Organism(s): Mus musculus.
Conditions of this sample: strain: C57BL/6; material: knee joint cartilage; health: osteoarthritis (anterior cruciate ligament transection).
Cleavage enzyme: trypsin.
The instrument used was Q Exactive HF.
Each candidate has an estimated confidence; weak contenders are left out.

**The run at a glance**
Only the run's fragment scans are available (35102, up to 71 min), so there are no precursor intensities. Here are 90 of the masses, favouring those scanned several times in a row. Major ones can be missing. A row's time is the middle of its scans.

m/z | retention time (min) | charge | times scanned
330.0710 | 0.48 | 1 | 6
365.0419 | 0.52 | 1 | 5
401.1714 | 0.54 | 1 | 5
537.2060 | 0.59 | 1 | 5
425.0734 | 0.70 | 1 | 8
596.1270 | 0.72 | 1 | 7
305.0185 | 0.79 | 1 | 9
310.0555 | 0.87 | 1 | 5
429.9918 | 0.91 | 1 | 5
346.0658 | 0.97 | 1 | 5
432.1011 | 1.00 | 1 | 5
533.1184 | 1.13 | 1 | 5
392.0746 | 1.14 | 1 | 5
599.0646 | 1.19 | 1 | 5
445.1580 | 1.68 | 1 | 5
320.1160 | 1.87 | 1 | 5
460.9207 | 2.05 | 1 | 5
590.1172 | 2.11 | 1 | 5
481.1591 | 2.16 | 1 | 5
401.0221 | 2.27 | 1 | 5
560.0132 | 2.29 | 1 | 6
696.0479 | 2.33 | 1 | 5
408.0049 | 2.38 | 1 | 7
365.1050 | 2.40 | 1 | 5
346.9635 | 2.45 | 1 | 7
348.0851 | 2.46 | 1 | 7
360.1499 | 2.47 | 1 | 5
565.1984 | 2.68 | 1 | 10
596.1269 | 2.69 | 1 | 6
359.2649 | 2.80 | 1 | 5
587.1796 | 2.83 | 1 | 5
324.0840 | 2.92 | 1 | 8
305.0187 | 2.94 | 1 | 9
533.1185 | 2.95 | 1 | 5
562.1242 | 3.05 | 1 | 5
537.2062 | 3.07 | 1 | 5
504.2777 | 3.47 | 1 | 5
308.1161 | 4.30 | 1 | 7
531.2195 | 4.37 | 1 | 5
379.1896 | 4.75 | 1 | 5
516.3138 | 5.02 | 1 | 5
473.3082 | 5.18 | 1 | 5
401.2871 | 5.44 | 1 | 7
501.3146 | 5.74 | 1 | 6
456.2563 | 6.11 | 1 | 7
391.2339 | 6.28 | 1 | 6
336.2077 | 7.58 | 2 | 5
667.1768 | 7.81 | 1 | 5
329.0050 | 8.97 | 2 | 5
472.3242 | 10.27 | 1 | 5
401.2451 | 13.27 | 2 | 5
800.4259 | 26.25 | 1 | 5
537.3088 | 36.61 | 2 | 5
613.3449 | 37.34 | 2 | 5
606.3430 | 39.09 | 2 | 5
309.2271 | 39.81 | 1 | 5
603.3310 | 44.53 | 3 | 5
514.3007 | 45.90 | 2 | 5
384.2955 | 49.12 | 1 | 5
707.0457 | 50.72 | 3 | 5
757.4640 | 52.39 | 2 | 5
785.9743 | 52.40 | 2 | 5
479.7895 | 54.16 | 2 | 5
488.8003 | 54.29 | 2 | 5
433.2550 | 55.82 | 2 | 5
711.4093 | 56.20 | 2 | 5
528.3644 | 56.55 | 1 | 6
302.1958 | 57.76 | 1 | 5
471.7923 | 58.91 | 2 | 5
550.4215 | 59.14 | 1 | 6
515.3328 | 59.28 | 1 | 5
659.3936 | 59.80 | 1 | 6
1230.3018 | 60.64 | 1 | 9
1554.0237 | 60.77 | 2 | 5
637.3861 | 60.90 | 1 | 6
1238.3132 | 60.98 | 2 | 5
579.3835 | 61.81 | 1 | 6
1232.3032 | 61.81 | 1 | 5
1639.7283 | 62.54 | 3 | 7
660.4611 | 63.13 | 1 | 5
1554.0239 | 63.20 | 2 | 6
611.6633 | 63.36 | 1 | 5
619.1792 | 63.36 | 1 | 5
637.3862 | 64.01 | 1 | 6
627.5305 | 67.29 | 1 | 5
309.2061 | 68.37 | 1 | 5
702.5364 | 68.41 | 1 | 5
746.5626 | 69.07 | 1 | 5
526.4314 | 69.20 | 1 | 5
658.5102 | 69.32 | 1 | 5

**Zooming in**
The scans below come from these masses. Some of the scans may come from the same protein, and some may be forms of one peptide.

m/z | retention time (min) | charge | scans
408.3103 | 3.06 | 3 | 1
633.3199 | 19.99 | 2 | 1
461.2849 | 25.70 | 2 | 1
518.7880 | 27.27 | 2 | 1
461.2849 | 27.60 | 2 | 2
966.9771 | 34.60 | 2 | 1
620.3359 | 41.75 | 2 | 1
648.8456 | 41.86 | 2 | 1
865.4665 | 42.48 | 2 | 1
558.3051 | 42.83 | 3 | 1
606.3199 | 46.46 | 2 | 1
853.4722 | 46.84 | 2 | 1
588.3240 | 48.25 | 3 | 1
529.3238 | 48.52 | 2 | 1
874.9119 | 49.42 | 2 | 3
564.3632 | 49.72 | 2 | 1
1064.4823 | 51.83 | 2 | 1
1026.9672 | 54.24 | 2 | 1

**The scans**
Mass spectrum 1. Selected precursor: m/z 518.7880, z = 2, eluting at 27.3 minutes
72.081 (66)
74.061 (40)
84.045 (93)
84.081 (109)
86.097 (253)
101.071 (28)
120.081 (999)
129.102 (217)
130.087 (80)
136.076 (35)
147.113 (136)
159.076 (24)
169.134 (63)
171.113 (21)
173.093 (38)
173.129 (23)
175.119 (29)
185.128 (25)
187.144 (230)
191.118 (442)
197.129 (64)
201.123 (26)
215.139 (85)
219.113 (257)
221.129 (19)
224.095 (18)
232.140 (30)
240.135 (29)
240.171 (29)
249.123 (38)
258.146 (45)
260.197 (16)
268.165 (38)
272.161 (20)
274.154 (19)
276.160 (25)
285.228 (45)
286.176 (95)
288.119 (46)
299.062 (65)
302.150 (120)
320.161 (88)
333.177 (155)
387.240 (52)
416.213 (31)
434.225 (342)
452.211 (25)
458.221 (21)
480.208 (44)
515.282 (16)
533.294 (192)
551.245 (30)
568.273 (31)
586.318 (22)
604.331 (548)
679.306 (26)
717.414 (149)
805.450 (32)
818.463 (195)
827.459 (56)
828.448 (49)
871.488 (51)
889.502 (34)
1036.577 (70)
Interpretation: AFTLNETLK
Assignment confidence: moderate
Runners-up: none
What each peak is: y1 147.113 | y2 260.197 | y5 604.331 | y6 717.414 | y7 818.463 | b2 219.113 | b3 320.161 | y1-H2O 129.102 | y1-NH3 130.087 | y5-H2O 586.318 | b3-H2O 302.150 | a2 191.118 | int. TL-CO 187.144 | int. TL-H2O 197.129 | int. TL 215.139 | int. FT-CO 221.129 | int. FT 249.123 | T immonium 74.061 | E-H2O immonium 84.045 | K-NH3 immonium 84.081 | L/I immonium 86.097 | F immonium 120.081

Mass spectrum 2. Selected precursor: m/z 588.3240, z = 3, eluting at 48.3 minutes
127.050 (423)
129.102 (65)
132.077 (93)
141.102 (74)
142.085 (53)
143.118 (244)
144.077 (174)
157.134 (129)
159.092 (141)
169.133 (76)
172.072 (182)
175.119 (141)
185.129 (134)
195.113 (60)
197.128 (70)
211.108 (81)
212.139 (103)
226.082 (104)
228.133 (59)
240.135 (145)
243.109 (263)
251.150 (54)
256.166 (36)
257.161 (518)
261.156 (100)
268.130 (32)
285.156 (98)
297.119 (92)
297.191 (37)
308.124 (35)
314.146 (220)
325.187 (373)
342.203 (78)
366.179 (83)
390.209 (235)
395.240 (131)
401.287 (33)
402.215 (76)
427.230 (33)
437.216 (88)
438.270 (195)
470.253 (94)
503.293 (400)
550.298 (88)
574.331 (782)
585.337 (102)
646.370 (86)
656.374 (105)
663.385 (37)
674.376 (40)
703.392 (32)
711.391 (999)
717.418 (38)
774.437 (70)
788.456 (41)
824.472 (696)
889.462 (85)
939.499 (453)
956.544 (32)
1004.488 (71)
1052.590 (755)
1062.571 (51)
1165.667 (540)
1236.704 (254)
Interpretation: [Carbamidomethyl]-NLNQALLDLHALGSAR
Assignment confidence: high
Runners-up: none
What each peak is: y1 175.119 | y4 390.209 | y5 503.293 | y6 574.331 | y9++ 470.253 | y11 1165.667 | y12 1236.704 | b1 172.072 | b2 285.156 | b7 824.472 | b8 939.499 | b9 1052.590 | y13-NH3++ 674.376 | b2-NH3 268.130 | a1 144.077 | a2 257.161 | int. AL-CO 157.134 | int. AL 185.129 | int. LN 228.133 | int. NQ 243.109 | int. LH 251.150 | int. NQA 314.146 | int. LLD 342.203 | int. DLH 366.179 | int. LNQA 427.230 | int. DLHA 437.216

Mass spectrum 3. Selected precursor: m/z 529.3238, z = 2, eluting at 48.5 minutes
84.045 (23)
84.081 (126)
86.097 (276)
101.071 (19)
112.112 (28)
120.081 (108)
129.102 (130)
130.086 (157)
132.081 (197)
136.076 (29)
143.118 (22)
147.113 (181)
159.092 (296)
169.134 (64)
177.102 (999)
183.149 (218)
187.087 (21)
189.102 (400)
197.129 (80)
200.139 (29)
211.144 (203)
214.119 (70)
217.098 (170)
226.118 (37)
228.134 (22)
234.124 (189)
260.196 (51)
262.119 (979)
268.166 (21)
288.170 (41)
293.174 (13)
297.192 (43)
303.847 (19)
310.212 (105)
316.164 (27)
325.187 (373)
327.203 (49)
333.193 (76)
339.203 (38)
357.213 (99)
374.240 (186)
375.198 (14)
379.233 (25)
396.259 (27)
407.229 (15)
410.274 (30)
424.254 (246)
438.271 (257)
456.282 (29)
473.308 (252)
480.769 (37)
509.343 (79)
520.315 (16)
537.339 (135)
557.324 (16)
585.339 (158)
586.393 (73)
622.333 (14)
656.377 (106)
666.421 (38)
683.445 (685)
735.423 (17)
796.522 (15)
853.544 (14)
Interpretation: [Carbamidomethyl]-FGLPIVNLK
Assignment confidence: high
Runners-up: none
What each peak is: y1 147.113 | y2 260.196 | y3 374.240 | y4 473.308 | y5 586.393 | y6 683.445 | y7 796.522 | y8 853.544 | b2 262.119 | b3 375.198 | b5 585.339 | y1-H2O 129.102 | y1-NH3 130.086 | y3-NH3 357.213 | y4-NH3 456.282 | y6-NH3 666.421 | a1 177.102 | a2 234.124 | precursor-H2O++ 520.315 | int. LP-CO 183.149 | int. NL-CO 200.139 | int. LP 211.144 | int. VN 214.119 | int. NL 228.134 | int. GLP 268.166 | int. PIV 310.212 | int. IVN 327.203 | int. PIVN 424.254 | int. PIVNL 537.339 | K-NH3 immonium 84.081 | L/I immonium 86.097 | F immonium 120.081

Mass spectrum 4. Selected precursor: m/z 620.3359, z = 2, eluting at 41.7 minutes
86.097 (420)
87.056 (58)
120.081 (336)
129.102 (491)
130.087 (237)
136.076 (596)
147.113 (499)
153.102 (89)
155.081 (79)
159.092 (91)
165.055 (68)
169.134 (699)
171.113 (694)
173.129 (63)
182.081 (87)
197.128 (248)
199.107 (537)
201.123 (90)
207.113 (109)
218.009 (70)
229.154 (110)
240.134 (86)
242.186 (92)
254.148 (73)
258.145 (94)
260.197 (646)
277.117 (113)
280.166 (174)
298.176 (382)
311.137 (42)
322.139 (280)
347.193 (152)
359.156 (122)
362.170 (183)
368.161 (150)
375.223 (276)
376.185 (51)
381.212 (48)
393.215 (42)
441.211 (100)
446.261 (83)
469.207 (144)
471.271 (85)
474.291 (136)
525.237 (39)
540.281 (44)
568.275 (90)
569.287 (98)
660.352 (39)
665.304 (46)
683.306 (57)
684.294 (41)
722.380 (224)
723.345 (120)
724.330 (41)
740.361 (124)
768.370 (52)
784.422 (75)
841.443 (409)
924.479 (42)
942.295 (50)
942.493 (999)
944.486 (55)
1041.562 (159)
Interpretation: TPVTGYFVDLK
Assignment confidence: very high
Runners-up: none
What each peak is: y1 147.113 | y2 260.197 | y3 375.223 | y4 474.291 | y6 784.422 | y7 841.443 | y8 942.493 | y9 1041.562 | b2 199.107 | b3 298.176 | y1-H2O 129.102 | y1-NH3 130.087 | y2-H2O 242.186 | y8-H2O 924.479 | b3-H2O 280.166 | b4-H2O 381.212 | a2 171.113 | int. PV-CO 169.134 | int. VT-CO 173.129 | int. PV 197.128 | int. VT 201.123 | int. VTG-H2O 240.134 | int. VTG 258.145 | int. YF 311.137 | int. TGY 322.139 | int. FVD 362.170 | int. GYF 368.161 | int. TGYF 469.207 | int. YFVD 525.237 | L/I immonium 86.097 | F immonium 120.081 | Y immonium 136.076

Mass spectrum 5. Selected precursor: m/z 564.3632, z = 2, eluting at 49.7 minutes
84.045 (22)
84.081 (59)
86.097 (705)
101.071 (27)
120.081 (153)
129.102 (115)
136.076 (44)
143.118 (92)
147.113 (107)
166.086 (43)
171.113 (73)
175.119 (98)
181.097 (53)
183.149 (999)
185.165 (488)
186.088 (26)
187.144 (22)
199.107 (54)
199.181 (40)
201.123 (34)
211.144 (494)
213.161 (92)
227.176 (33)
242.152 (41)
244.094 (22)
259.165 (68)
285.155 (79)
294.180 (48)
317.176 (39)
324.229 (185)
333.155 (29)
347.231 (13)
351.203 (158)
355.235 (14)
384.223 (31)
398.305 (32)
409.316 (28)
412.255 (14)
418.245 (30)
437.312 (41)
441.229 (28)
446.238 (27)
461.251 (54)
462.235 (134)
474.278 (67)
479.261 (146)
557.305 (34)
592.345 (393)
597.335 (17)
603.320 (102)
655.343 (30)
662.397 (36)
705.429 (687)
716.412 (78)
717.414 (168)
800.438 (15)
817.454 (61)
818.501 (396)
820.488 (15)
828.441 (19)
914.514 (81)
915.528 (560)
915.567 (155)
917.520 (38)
Interpretation: VIPLIIQGFK
Assignment confidence: very high
Runners-up: none
What each peak is: y1 147.113 | y2 294.180 | y3 351.203 | y4 479.261 | y5 592.345 | y6 705.429 | y8 915.567 | b2 213.161 | y1-H2O 129.102 | y4-H2O 461.251 | y4-NH3 462.235 | a2 185.165 | int. IP-CO 183.149 | int. QG 186.088 | int. LI-CO 199.181 | int. IP 211.144 | int. LI 227.176 | int. IQ 242.152 | int. IPL 324.229 | int. QGF 333.155 | int. IIQ 355.235 | int. IIQG 412.255 | int. IPLI 437.312 | int. IQGF 446.238 | Q-NH3 immonium 84.045 | K-NH3 immonium 84.081 | L/I immonium 86.097 | Q immonium 101.071 | F immonium 120.081

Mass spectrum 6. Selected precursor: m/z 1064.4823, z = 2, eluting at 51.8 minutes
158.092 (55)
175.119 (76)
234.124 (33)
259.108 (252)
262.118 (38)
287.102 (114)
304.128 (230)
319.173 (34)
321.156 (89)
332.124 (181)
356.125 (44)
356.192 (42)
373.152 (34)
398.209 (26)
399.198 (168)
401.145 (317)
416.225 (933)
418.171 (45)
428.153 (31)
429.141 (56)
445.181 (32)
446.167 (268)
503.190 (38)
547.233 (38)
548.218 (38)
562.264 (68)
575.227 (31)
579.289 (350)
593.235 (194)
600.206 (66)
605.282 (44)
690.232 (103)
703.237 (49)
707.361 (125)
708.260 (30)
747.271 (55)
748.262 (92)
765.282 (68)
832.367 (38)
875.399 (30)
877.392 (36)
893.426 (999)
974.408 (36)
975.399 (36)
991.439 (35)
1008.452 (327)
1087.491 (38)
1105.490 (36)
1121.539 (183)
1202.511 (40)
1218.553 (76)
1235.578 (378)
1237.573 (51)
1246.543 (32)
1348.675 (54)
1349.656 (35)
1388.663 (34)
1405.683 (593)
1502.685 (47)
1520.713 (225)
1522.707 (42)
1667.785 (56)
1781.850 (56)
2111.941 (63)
Interpretation: no peptide assigned

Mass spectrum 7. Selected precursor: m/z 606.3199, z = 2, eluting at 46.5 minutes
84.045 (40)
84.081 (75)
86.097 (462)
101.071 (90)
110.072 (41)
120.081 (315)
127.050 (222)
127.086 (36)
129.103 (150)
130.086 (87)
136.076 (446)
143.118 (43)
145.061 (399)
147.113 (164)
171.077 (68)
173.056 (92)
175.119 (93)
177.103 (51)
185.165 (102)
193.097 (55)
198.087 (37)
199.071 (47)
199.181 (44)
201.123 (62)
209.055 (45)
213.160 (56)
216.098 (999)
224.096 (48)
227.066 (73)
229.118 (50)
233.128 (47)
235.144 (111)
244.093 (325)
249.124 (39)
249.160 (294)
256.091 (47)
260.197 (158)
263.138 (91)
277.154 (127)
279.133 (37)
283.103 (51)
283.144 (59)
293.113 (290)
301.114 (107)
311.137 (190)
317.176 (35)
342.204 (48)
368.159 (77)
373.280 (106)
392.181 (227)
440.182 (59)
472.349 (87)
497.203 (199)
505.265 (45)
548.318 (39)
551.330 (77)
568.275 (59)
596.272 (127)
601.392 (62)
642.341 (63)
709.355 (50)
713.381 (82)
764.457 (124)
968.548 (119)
Interpretation: [Carbamidomethyl]-DAGFYEVILK
Assignment confidence: moderate
Runners-up: D[Carbamidomethyl]AGFYEVILK - very low
Too few site-determining ions to place the modification firmly.
What each peak is (first sequence): y1 147.113 | y2 260.197 | y3 373.280 | y4 472.349 | y5 601.392 | y6 764.457 | y8 968.548 | b1 173.056 | b2 244.093 | b3 301.114 | y1-H2O 129.103 | y1-NH3 130.086 | b3-H2O 283.103 | a1 145.061 | a2 216.098 | int. VI-CO 185.165 | int. EV-CO 201.123 | int. VI 213.160 | int. EV 229.118 | int. FY-CO 283.144 | int. YE 293.113 | int. FY 311.137 | int. EVI 342.204 | int. GFY 368.159 | int. YEV 392.181 | int. FYE 440.182 | int. GFYE 497.203 | int. YEVI 505.265 | E-H2O immonium 84.045 | K-NH3 immonium 84.081 | L/I immonium 86.097 | F immonium 120.081 | Y immonium 136.076

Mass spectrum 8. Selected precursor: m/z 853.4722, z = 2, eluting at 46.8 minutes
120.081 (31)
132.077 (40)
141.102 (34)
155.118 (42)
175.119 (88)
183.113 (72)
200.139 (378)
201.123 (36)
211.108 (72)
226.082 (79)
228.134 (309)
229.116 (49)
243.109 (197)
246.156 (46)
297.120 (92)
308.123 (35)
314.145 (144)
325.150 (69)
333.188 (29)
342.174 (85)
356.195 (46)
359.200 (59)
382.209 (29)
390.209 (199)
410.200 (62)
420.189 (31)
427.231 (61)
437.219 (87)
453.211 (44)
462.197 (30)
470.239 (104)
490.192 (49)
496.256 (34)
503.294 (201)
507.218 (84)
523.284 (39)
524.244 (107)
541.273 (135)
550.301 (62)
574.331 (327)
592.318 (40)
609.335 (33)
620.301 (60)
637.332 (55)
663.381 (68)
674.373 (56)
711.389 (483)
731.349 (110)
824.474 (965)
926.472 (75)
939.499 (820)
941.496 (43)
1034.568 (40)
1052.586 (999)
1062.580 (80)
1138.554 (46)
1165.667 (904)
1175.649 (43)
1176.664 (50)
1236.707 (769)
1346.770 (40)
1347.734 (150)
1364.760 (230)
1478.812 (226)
Against scan 2, this peptide measures about 57.02 Da lighter. The peaks in common include scan 2's y1, y4, y5, y6, y11 and y12. Moved by the same mass: scan 2's b2 to 228.134.
Interpretation: NLNQALLDLHALGSAR
Assignment confidence: very high
Runners-up: none
What each peak is: y1 175.119 | y2 246.156 | y3 333.188 | y4 390.209 | y5 503.294 | y6 574.331 | y7 711.389 | y8 824.474 | y9 939.499 | y10 1052.586 | y11 1165.667 | y12 1236.707 | y13 1364.760 | y14 1478.812 | b2 228.134 | b3 342.174 | b4 470.239 | b5 541.273 | y10-H2O 1034.568 | y13-NH3 1347.734 | y13-NH3++ 674.373 | b2-NH3 211.108 | b3-NH3 325.150 | b4-NH3 453.211 | b5-NH3 524.244 | b6-NH3 637.332 | a2 200.139 | int. LD-CO 201.123 | int. LD 229.116 | int. NQ 243.109 | int. NQA 314.145 | int. LNQ 356.195 | int. LNQA 427.231

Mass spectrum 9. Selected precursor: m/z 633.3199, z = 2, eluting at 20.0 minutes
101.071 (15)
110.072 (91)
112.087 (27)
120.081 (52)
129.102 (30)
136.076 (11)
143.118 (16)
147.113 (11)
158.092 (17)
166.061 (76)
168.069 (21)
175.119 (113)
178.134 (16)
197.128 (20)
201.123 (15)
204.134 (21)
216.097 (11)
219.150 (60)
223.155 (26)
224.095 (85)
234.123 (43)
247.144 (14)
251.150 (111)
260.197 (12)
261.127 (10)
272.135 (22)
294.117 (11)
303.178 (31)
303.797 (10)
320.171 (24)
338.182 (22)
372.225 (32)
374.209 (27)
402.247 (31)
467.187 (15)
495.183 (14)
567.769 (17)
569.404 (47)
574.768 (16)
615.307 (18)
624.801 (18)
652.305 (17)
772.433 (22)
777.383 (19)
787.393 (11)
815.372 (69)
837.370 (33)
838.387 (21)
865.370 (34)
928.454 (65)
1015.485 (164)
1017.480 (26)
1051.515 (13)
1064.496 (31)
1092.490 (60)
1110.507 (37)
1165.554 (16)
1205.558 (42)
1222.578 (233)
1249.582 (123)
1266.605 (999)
Interpretation: IHSIYYGEQR
Assignment confidence: very high
Runners-up: none
What each peak is: y1 175.119 | y2 303.178 | y5 652.305 | y6 815.372 | y7 928.454 | y8 1015.485 | b2 251.150 | b3 338.182 | y1-NH3 158.092 | y9-H2O++ 567.769 | b3-H2O 320.171 | a2 223.155 | precursor-NH3++ 624.801 | Q immonium 101.071 | H immonium 110.072 | R-NH3 immonium 112.087 | Y immonium 136.076

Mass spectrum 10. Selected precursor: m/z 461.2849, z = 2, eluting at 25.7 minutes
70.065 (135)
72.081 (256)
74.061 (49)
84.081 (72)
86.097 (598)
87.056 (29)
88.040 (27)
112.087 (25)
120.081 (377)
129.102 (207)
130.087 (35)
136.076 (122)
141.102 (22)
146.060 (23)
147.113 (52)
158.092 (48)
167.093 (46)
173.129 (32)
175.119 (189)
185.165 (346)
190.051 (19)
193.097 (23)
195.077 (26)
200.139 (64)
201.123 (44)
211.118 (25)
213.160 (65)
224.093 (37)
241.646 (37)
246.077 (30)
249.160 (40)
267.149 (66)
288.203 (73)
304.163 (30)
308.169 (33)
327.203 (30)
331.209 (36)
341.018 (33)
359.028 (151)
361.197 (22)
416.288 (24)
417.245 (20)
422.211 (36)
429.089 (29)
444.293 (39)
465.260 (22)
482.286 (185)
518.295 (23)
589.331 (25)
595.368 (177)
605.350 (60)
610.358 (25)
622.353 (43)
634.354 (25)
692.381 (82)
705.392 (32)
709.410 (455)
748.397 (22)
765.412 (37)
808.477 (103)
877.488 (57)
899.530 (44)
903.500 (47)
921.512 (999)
Interpretation: LVNLH[Carbamidomethyl]LR
Assignment confidence: high
Runners-up: none
What each peak is: y1 175.119 | y2 288.203 | y3 482.286 | y4 595.368 | y5 709.410 | y6 808.477 | b2 213.160 | b3 327.203 | y1-NH3 158.092 | y3-NH3 465.260 | y5-NH3 692.381 | a2 185.165 | int. NLH[Carbamidomethyl] 422.211 | V immonium 72.081 | L/I immonium 86.097 | N immonium 87.056 | R-NH3 immonium 112.087

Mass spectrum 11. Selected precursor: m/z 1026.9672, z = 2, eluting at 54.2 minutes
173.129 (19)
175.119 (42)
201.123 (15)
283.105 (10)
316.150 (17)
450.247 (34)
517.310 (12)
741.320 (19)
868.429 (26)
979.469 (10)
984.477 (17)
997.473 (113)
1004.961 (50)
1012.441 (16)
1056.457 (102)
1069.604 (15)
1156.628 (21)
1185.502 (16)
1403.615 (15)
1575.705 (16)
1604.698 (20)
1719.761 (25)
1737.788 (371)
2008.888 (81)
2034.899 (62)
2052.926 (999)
Interpretation: TVDLSGQAFDEAFAEFQR with a sodium ion in place of a proton (+21.982 Da); the site is not settled
Assignment confidence: low
Runners-up: none
What each peak is: y1 175.119 | y3 450.247 | y7 868.429 | y8 997.473 | y15 1737.788 | b2 201.123 | b3 316.150 | b10 1056.457 | b11 1185.502 | b13 1403.615 | y8-H2O 979.469 | y15-H2O 1719.761 | a2 173.129 | precursor 2052.926

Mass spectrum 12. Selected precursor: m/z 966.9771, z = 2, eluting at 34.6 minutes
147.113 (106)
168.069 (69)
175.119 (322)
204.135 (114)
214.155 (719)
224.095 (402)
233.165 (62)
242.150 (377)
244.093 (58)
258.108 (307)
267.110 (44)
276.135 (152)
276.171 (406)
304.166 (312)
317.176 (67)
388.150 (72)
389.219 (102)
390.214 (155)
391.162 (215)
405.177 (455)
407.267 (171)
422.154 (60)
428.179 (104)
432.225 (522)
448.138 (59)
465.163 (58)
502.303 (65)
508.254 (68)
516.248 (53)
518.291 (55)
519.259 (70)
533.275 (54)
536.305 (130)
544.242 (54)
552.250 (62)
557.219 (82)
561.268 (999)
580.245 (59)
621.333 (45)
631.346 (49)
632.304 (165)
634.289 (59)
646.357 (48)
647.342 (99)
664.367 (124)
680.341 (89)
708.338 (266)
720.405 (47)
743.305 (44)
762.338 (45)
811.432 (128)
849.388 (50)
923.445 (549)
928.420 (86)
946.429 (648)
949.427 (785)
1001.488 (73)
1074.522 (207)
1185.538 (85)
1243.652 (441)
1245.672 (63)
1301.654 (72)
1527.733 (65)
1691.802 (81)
Interpretation: [Carbamidomethyl]-ALFQDVQKPSQDEWGK
Assignment confidence: moderate
Runners-up: none
What each peak is: y1 147.113 | y2 204.135 | y3 390.214 | y4 519.259 | y5 634.289 | y6 762.338 | y8 946.429 | y9 1074.522 | y11 1301.654 | y14 1691.802 | b2 242.150 | b3 389.219 | b5 632.304 | y8-H2O 928.420 | a2 214.155 | int. FQD 391.162 | int. PSQD 428.179 | int. PSQDE 557.219 | int. PSQDEW 743.305

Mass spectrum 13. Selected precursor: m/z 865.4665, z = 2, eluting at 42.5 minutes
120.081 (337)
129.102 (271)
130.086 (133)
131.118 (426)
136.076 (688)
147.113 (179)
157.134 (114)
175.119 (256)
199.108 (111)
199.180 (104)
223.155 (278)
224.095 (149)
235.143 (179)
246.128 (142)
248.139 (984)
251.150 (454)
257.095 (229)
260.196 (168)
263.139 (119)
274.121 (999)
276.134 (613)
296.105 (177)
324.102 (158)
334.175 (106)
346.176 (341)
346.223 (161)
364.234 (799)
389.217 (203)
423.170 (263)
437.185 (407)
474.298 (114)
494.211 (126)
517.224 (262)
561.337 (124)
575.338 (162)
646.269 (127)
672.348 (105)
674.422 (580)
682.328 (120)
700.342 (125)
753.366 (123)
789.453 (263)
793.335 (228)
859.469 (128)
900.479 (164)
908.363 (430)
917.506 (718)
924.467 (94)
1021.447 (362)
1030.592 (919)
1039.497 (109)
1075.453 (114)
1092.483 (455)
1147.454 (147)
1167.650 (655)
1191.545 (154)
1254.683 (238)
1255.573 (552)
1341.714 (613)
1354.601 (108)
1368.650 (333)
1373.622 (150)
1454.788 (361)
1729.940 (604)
Interpretation: [Carbamidomethyl]-AFLSSHLQDLSTVVR
Assignment confidence: moderate
Runners-up: none
What each peak is: y1 175.119 | y5 561.337 | y6 674.422 | y7 789.453 | y8 917.506 | y9 1030.592 | y10 1167.650 | y11 1254.683 | y12 1341.714 | y13 1454.788 | b2 276.134 | b3 389.217 | b6 700.342 | y8-NH3 900.479 | b6-H2O 682.328 | b8-NH3 924.467 | a2 248.139 | a6 672.348 | F immonium 120.081

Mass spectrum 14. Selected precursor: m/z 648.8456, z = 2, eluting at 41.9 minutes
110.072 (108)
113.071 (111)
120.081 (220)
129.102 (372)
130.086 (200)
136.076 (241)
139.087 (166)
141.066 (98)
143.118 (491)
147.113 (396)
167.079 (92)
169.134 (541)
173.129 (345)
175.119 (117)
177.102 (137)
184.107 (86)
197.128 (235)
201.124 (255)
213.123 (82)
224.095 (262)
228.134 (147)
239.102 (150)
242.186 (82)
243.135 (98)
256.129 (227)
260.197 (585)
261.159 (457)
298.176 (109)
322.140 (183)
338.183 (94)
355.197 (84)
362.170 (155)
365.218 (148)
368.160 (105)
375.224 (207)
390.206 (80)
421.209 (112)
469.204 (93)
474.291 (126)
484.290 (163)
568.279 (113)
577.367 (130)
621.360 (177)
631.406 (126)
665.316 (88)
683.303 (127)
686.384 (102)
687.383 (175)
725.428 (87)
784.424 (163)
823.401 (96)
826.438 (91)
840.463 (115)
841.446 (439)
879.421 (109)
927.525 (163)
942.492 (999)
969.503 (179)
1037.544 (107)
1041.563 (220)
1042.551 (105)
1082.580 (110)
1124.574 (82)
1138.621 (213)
Compared with scan 4, the neutral mass is about 57.02 Da heavier. Shared peaks include scan 4's y1, y2, y3, y4, y6, y7, y8 and y9. Shifted by that mass: scan 4's b2 to 256.129, b3 to 355.197.
Interpretation: [Carbamidomethyl]-TPVTGYFVDLK
Assignment confidence: moderate
Runners-up: none
What each peak is: y1 147.113 | y2 260.197 | y3 375.224 | y4 474.291 | y5 621.360 | y6 784.424 | y7 841.446 | y8 942.492 | y9 1041.563 | y10 1138.621 | b2 256.129 | b3 355.197 | b7 823.401 | y1-H2O 129.102 | y1-NH3 130.086 | y2-H2O 242.186 | a2 228.134 | int. PVT 298.176 | int. TGY 322.140 | int. FVD 362.170 | int. GYF 368.160 | int. VTGY 421.209 | F immonium 120.081 | Y immonium 136.076

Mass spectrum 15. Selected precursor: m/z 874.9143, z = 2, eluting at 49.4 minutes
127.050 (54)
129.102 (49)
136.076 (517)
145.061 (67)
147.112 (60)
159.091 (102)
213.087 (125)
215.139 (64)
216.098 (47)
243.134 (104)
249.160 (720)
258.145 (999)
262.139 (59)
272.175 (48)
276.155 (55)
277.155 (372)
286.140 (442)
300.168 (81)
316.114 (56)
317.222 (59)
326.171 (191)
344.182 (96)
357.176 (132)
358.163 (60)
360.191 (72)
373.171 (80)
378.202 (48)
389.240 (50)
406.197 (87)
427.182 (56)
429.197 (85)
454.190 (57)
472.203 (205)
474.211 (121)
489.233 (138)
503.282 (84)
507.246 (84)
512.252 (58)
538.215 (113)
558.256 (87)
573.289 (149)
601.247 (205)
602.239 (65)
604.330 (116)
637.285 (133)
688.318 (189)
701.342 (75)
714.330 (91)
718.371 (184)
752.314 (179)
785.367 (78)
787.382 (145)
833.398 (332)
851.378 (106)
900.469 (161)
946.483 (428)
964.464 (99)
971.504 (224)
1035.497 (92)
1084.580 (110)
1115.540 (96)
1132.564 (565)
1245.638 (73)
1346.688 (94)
Interpretation: [Carbamidomethyl]-DLADELALVDVM[Oxidation]EDK
Assignment confidence: moderate
Runners-up: none
What each peak is: y1 147.112 | y2 262.139 | y4 538.215 | y5 637.285 | y6 752.314 | y7 851.378 | y8 964.464 | y9 1035.497 | b2 286.140 | b3 357.176 | b4 472.203 | b5 601.247 | b6 714.330 | b7 785.367 | y1-H2O 129.102 | y3-H2O 373.171 | y5-CH4SO 573.289 | y7-CH4SO 787.382 | y8-CH4SO 900.469 | y9-CH4SO 971.504 | y10-CH4SO 1084.580 | y12-NH3++ 688.318 | b4-H2O 454.190 | a1 145.061 | a2 258.145 | int. ADE 316.114 | int. DEL 358.163 | int. LADE 429.197

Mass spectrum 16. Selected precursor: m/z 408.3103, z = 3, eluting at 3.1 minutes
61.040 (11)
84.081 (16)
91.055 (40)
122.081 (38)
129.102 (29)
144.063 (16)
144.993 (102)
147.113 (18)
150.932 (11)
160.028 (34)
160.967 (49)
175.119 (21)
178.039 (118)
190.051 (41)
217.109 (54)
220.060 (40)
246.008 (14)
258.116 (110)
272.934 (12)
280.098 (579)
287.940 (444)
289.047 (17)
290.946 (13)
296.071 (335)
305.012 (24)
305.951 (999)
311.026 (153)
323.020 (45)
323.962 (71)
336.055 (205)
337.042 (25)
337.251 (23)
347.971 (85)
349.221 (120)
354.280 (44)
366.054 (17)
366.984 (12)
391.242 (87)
Interpretation: unassigned

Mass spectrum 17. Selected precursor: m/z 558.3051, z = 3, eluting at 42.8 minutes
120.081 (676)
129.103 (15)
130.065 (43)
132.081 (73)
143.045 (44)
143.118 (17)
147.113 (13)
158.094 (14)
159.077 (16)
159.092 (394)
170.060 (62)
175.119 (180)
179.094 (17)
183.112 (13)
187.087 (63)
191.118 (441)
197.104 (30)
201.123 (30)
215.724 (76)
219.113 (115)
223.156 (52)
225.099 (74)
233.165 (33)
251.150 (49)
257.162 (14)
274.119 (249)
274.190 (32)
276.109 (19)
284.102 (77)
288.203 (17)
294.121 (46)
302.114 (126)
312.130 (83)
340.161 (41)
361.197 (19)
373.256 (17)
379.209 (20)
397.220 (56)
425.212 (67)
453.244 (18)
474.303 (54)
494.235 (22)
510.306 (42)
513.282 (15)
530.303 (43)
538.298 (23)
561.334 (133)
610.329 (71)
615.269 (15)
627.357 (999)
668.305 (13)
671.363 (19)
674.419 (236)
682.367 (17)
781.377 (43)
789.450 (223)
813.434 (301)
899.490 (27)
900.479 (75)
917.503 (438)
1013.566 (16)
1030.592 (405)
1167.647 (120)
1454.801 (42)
Interpretation: AFLSSHLQDLSTVVR
Assignment confidence: very high
Runners-up: none
What each peak is: y1 175.119 | y2 274.190 | y3 373.256 | y4 474.303 | y5 561.334 | y6 674.419 | y7 789.450 | y8 917.503 | y9 1030.592 | y10 1167.647 | y12++ 671.363 | y13 1454.801 | b2 219.113 | y1-NH3 158.094 | y2-NH3 257.162 | y8-H2O 899.490 | y8-NH3 900.479 | y9-NH3 1013.566 | a2 191.118 | int. LS-H2O 183.112 | int. SH-CO 197.104 | int. LS 201.123 | int. HL-CO 223.156 | int. SH 225.099 | int. HL 251.150 | int. SSH-H2O 294.121 | int. SSH 312.130 | int. HLQ 379.209 | int. LSSH 425.212 | int. HLQD 494.235 | F immonium 120.081

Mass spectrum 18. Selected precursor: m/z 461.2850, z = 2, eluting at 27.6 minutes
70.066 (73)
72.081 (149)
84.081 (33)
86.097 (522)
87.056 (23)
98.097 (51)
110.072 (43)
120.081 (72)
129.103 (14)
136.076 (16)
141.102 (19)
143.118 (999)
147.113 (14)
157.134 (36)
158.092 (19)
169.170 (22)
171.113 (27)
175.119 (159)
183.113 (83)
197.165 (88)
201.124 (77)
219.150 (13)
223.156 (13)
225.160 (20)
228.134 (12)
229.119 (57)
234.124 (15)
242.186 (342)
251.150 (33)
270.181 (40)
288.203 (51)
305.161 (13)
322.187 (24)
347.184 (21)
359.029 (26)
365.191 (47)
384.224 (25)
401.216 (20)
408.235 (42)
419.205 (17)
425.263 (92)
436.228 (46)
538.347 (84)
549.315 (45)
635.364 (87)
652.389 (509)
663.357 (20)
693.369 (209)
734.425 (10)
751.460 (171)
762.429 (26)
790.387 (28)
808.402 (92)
Interpretation: [Carbamidomethyl]-LVNLHLR
Assignment confidence: high
Runners-up: none
What each peak is: y1 175.119 | y2 288.203 | y3 425.263 | y4 538.347 | y5 652.389 | y6 751.460 | b1 171.113 | b2 270.181 | b3 384.224 | y1-NH3 158.092 | y3-NH3 408.235 | y5-NH3 635.364 | y6-NH3 734.425 | a1 143.118 | a2 242.186 | int. LH-CO 223.156 | int. NL 228.134 | int. LH 251.150 | int. NLH 365.191 | V immonium 72.081 | L/I immonium 86.097 | N immonium 87.056 | H immonium 110.072

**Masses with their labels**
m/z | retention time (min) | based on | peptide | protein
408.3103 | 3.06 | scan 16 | unknown | -
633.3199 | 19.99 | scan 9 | IHSIYYGEQR | Omd
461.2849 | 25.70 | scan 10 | LVNLH[Carbamidomethyl]LR | Ftl1
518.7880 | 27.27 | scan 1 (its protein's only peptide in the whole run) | AFTLNETLK (uncertain) | Zbtb38, if the peptide is right (rests on one peptide)
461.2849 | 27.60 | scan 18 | [Carbamidomethyl]-LVNLHLR | Ftl1
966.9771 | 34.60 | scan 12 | [Carbamidomethyl]-ALFQDVQKPSQDEWGK (uncertain) | Ftl1, if the peptide is right
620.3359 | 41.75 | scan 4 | TPVTGYFVDLK | Myom1
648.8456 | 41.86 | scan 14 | [Carbamidomethyl]-TPVTGYFVDLK (uncertain) | Myom1, if the peptide is right
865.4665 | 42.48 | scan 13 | [Carbamidomethyl]-AFLSSHLQDLSTVVR (uncertain) | Col15a1, if the peptide is right
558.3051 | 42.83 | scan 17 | AFLSSHLQDLSTVVR | Col15a1
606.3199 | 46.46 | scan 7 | [Carbamidomethyl]-DAGFYEVILK (site uncertain) | Myom1
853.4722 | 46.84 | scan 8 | NLNQALLDLHALGSAR | Ftl1
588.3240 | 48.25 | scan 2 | [Carbamidomethyl]-NLNQALLDLHALGSAR | Ftl1
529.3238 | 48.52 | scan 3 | [Carbamidomethyl]-FGLPIVNLK | Col15a1
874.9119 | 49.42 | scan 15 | [Carbamidomethyl]-DLADELALVDVM[Oxidation]EDK (uncertain) | Ldha, if the peptide is right
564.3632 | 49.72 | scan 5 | VIPLIIQGFK | Sephs1
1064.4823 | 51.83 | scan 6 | unknown | -
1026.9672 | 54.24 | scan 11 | TVDLSGQAFDEAFAEFQR and a sodium ion in place of a proton (+21.982 Da), position not fixed by the fragments (only a guess) | Myom1, if the peptide is right

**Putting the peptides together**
- Scans 2, 8, 10 and 18: 2 peptides of Ferritin light chain 1 (Ftl1, P29391). These scans cover residues 20-26 and 106-121 of its 183 residues. Scan 12 may belong here too.
- Scans 3 and 17: 2 peptides of Collagen alpha-1(XV) chain (Col15a1, O35206). These scans cover residues 1231-1245 and 1250-1258 of its 1367 residues. Scan 13 may belong here too.
- Scans 4 and 7: 2 peptides of Myomesin-1 (Myom1, Q62234). These scans cover residues 1050-1060 and 1404-1413 of its 1667 residues. Scans 11 and 14 may belong here too.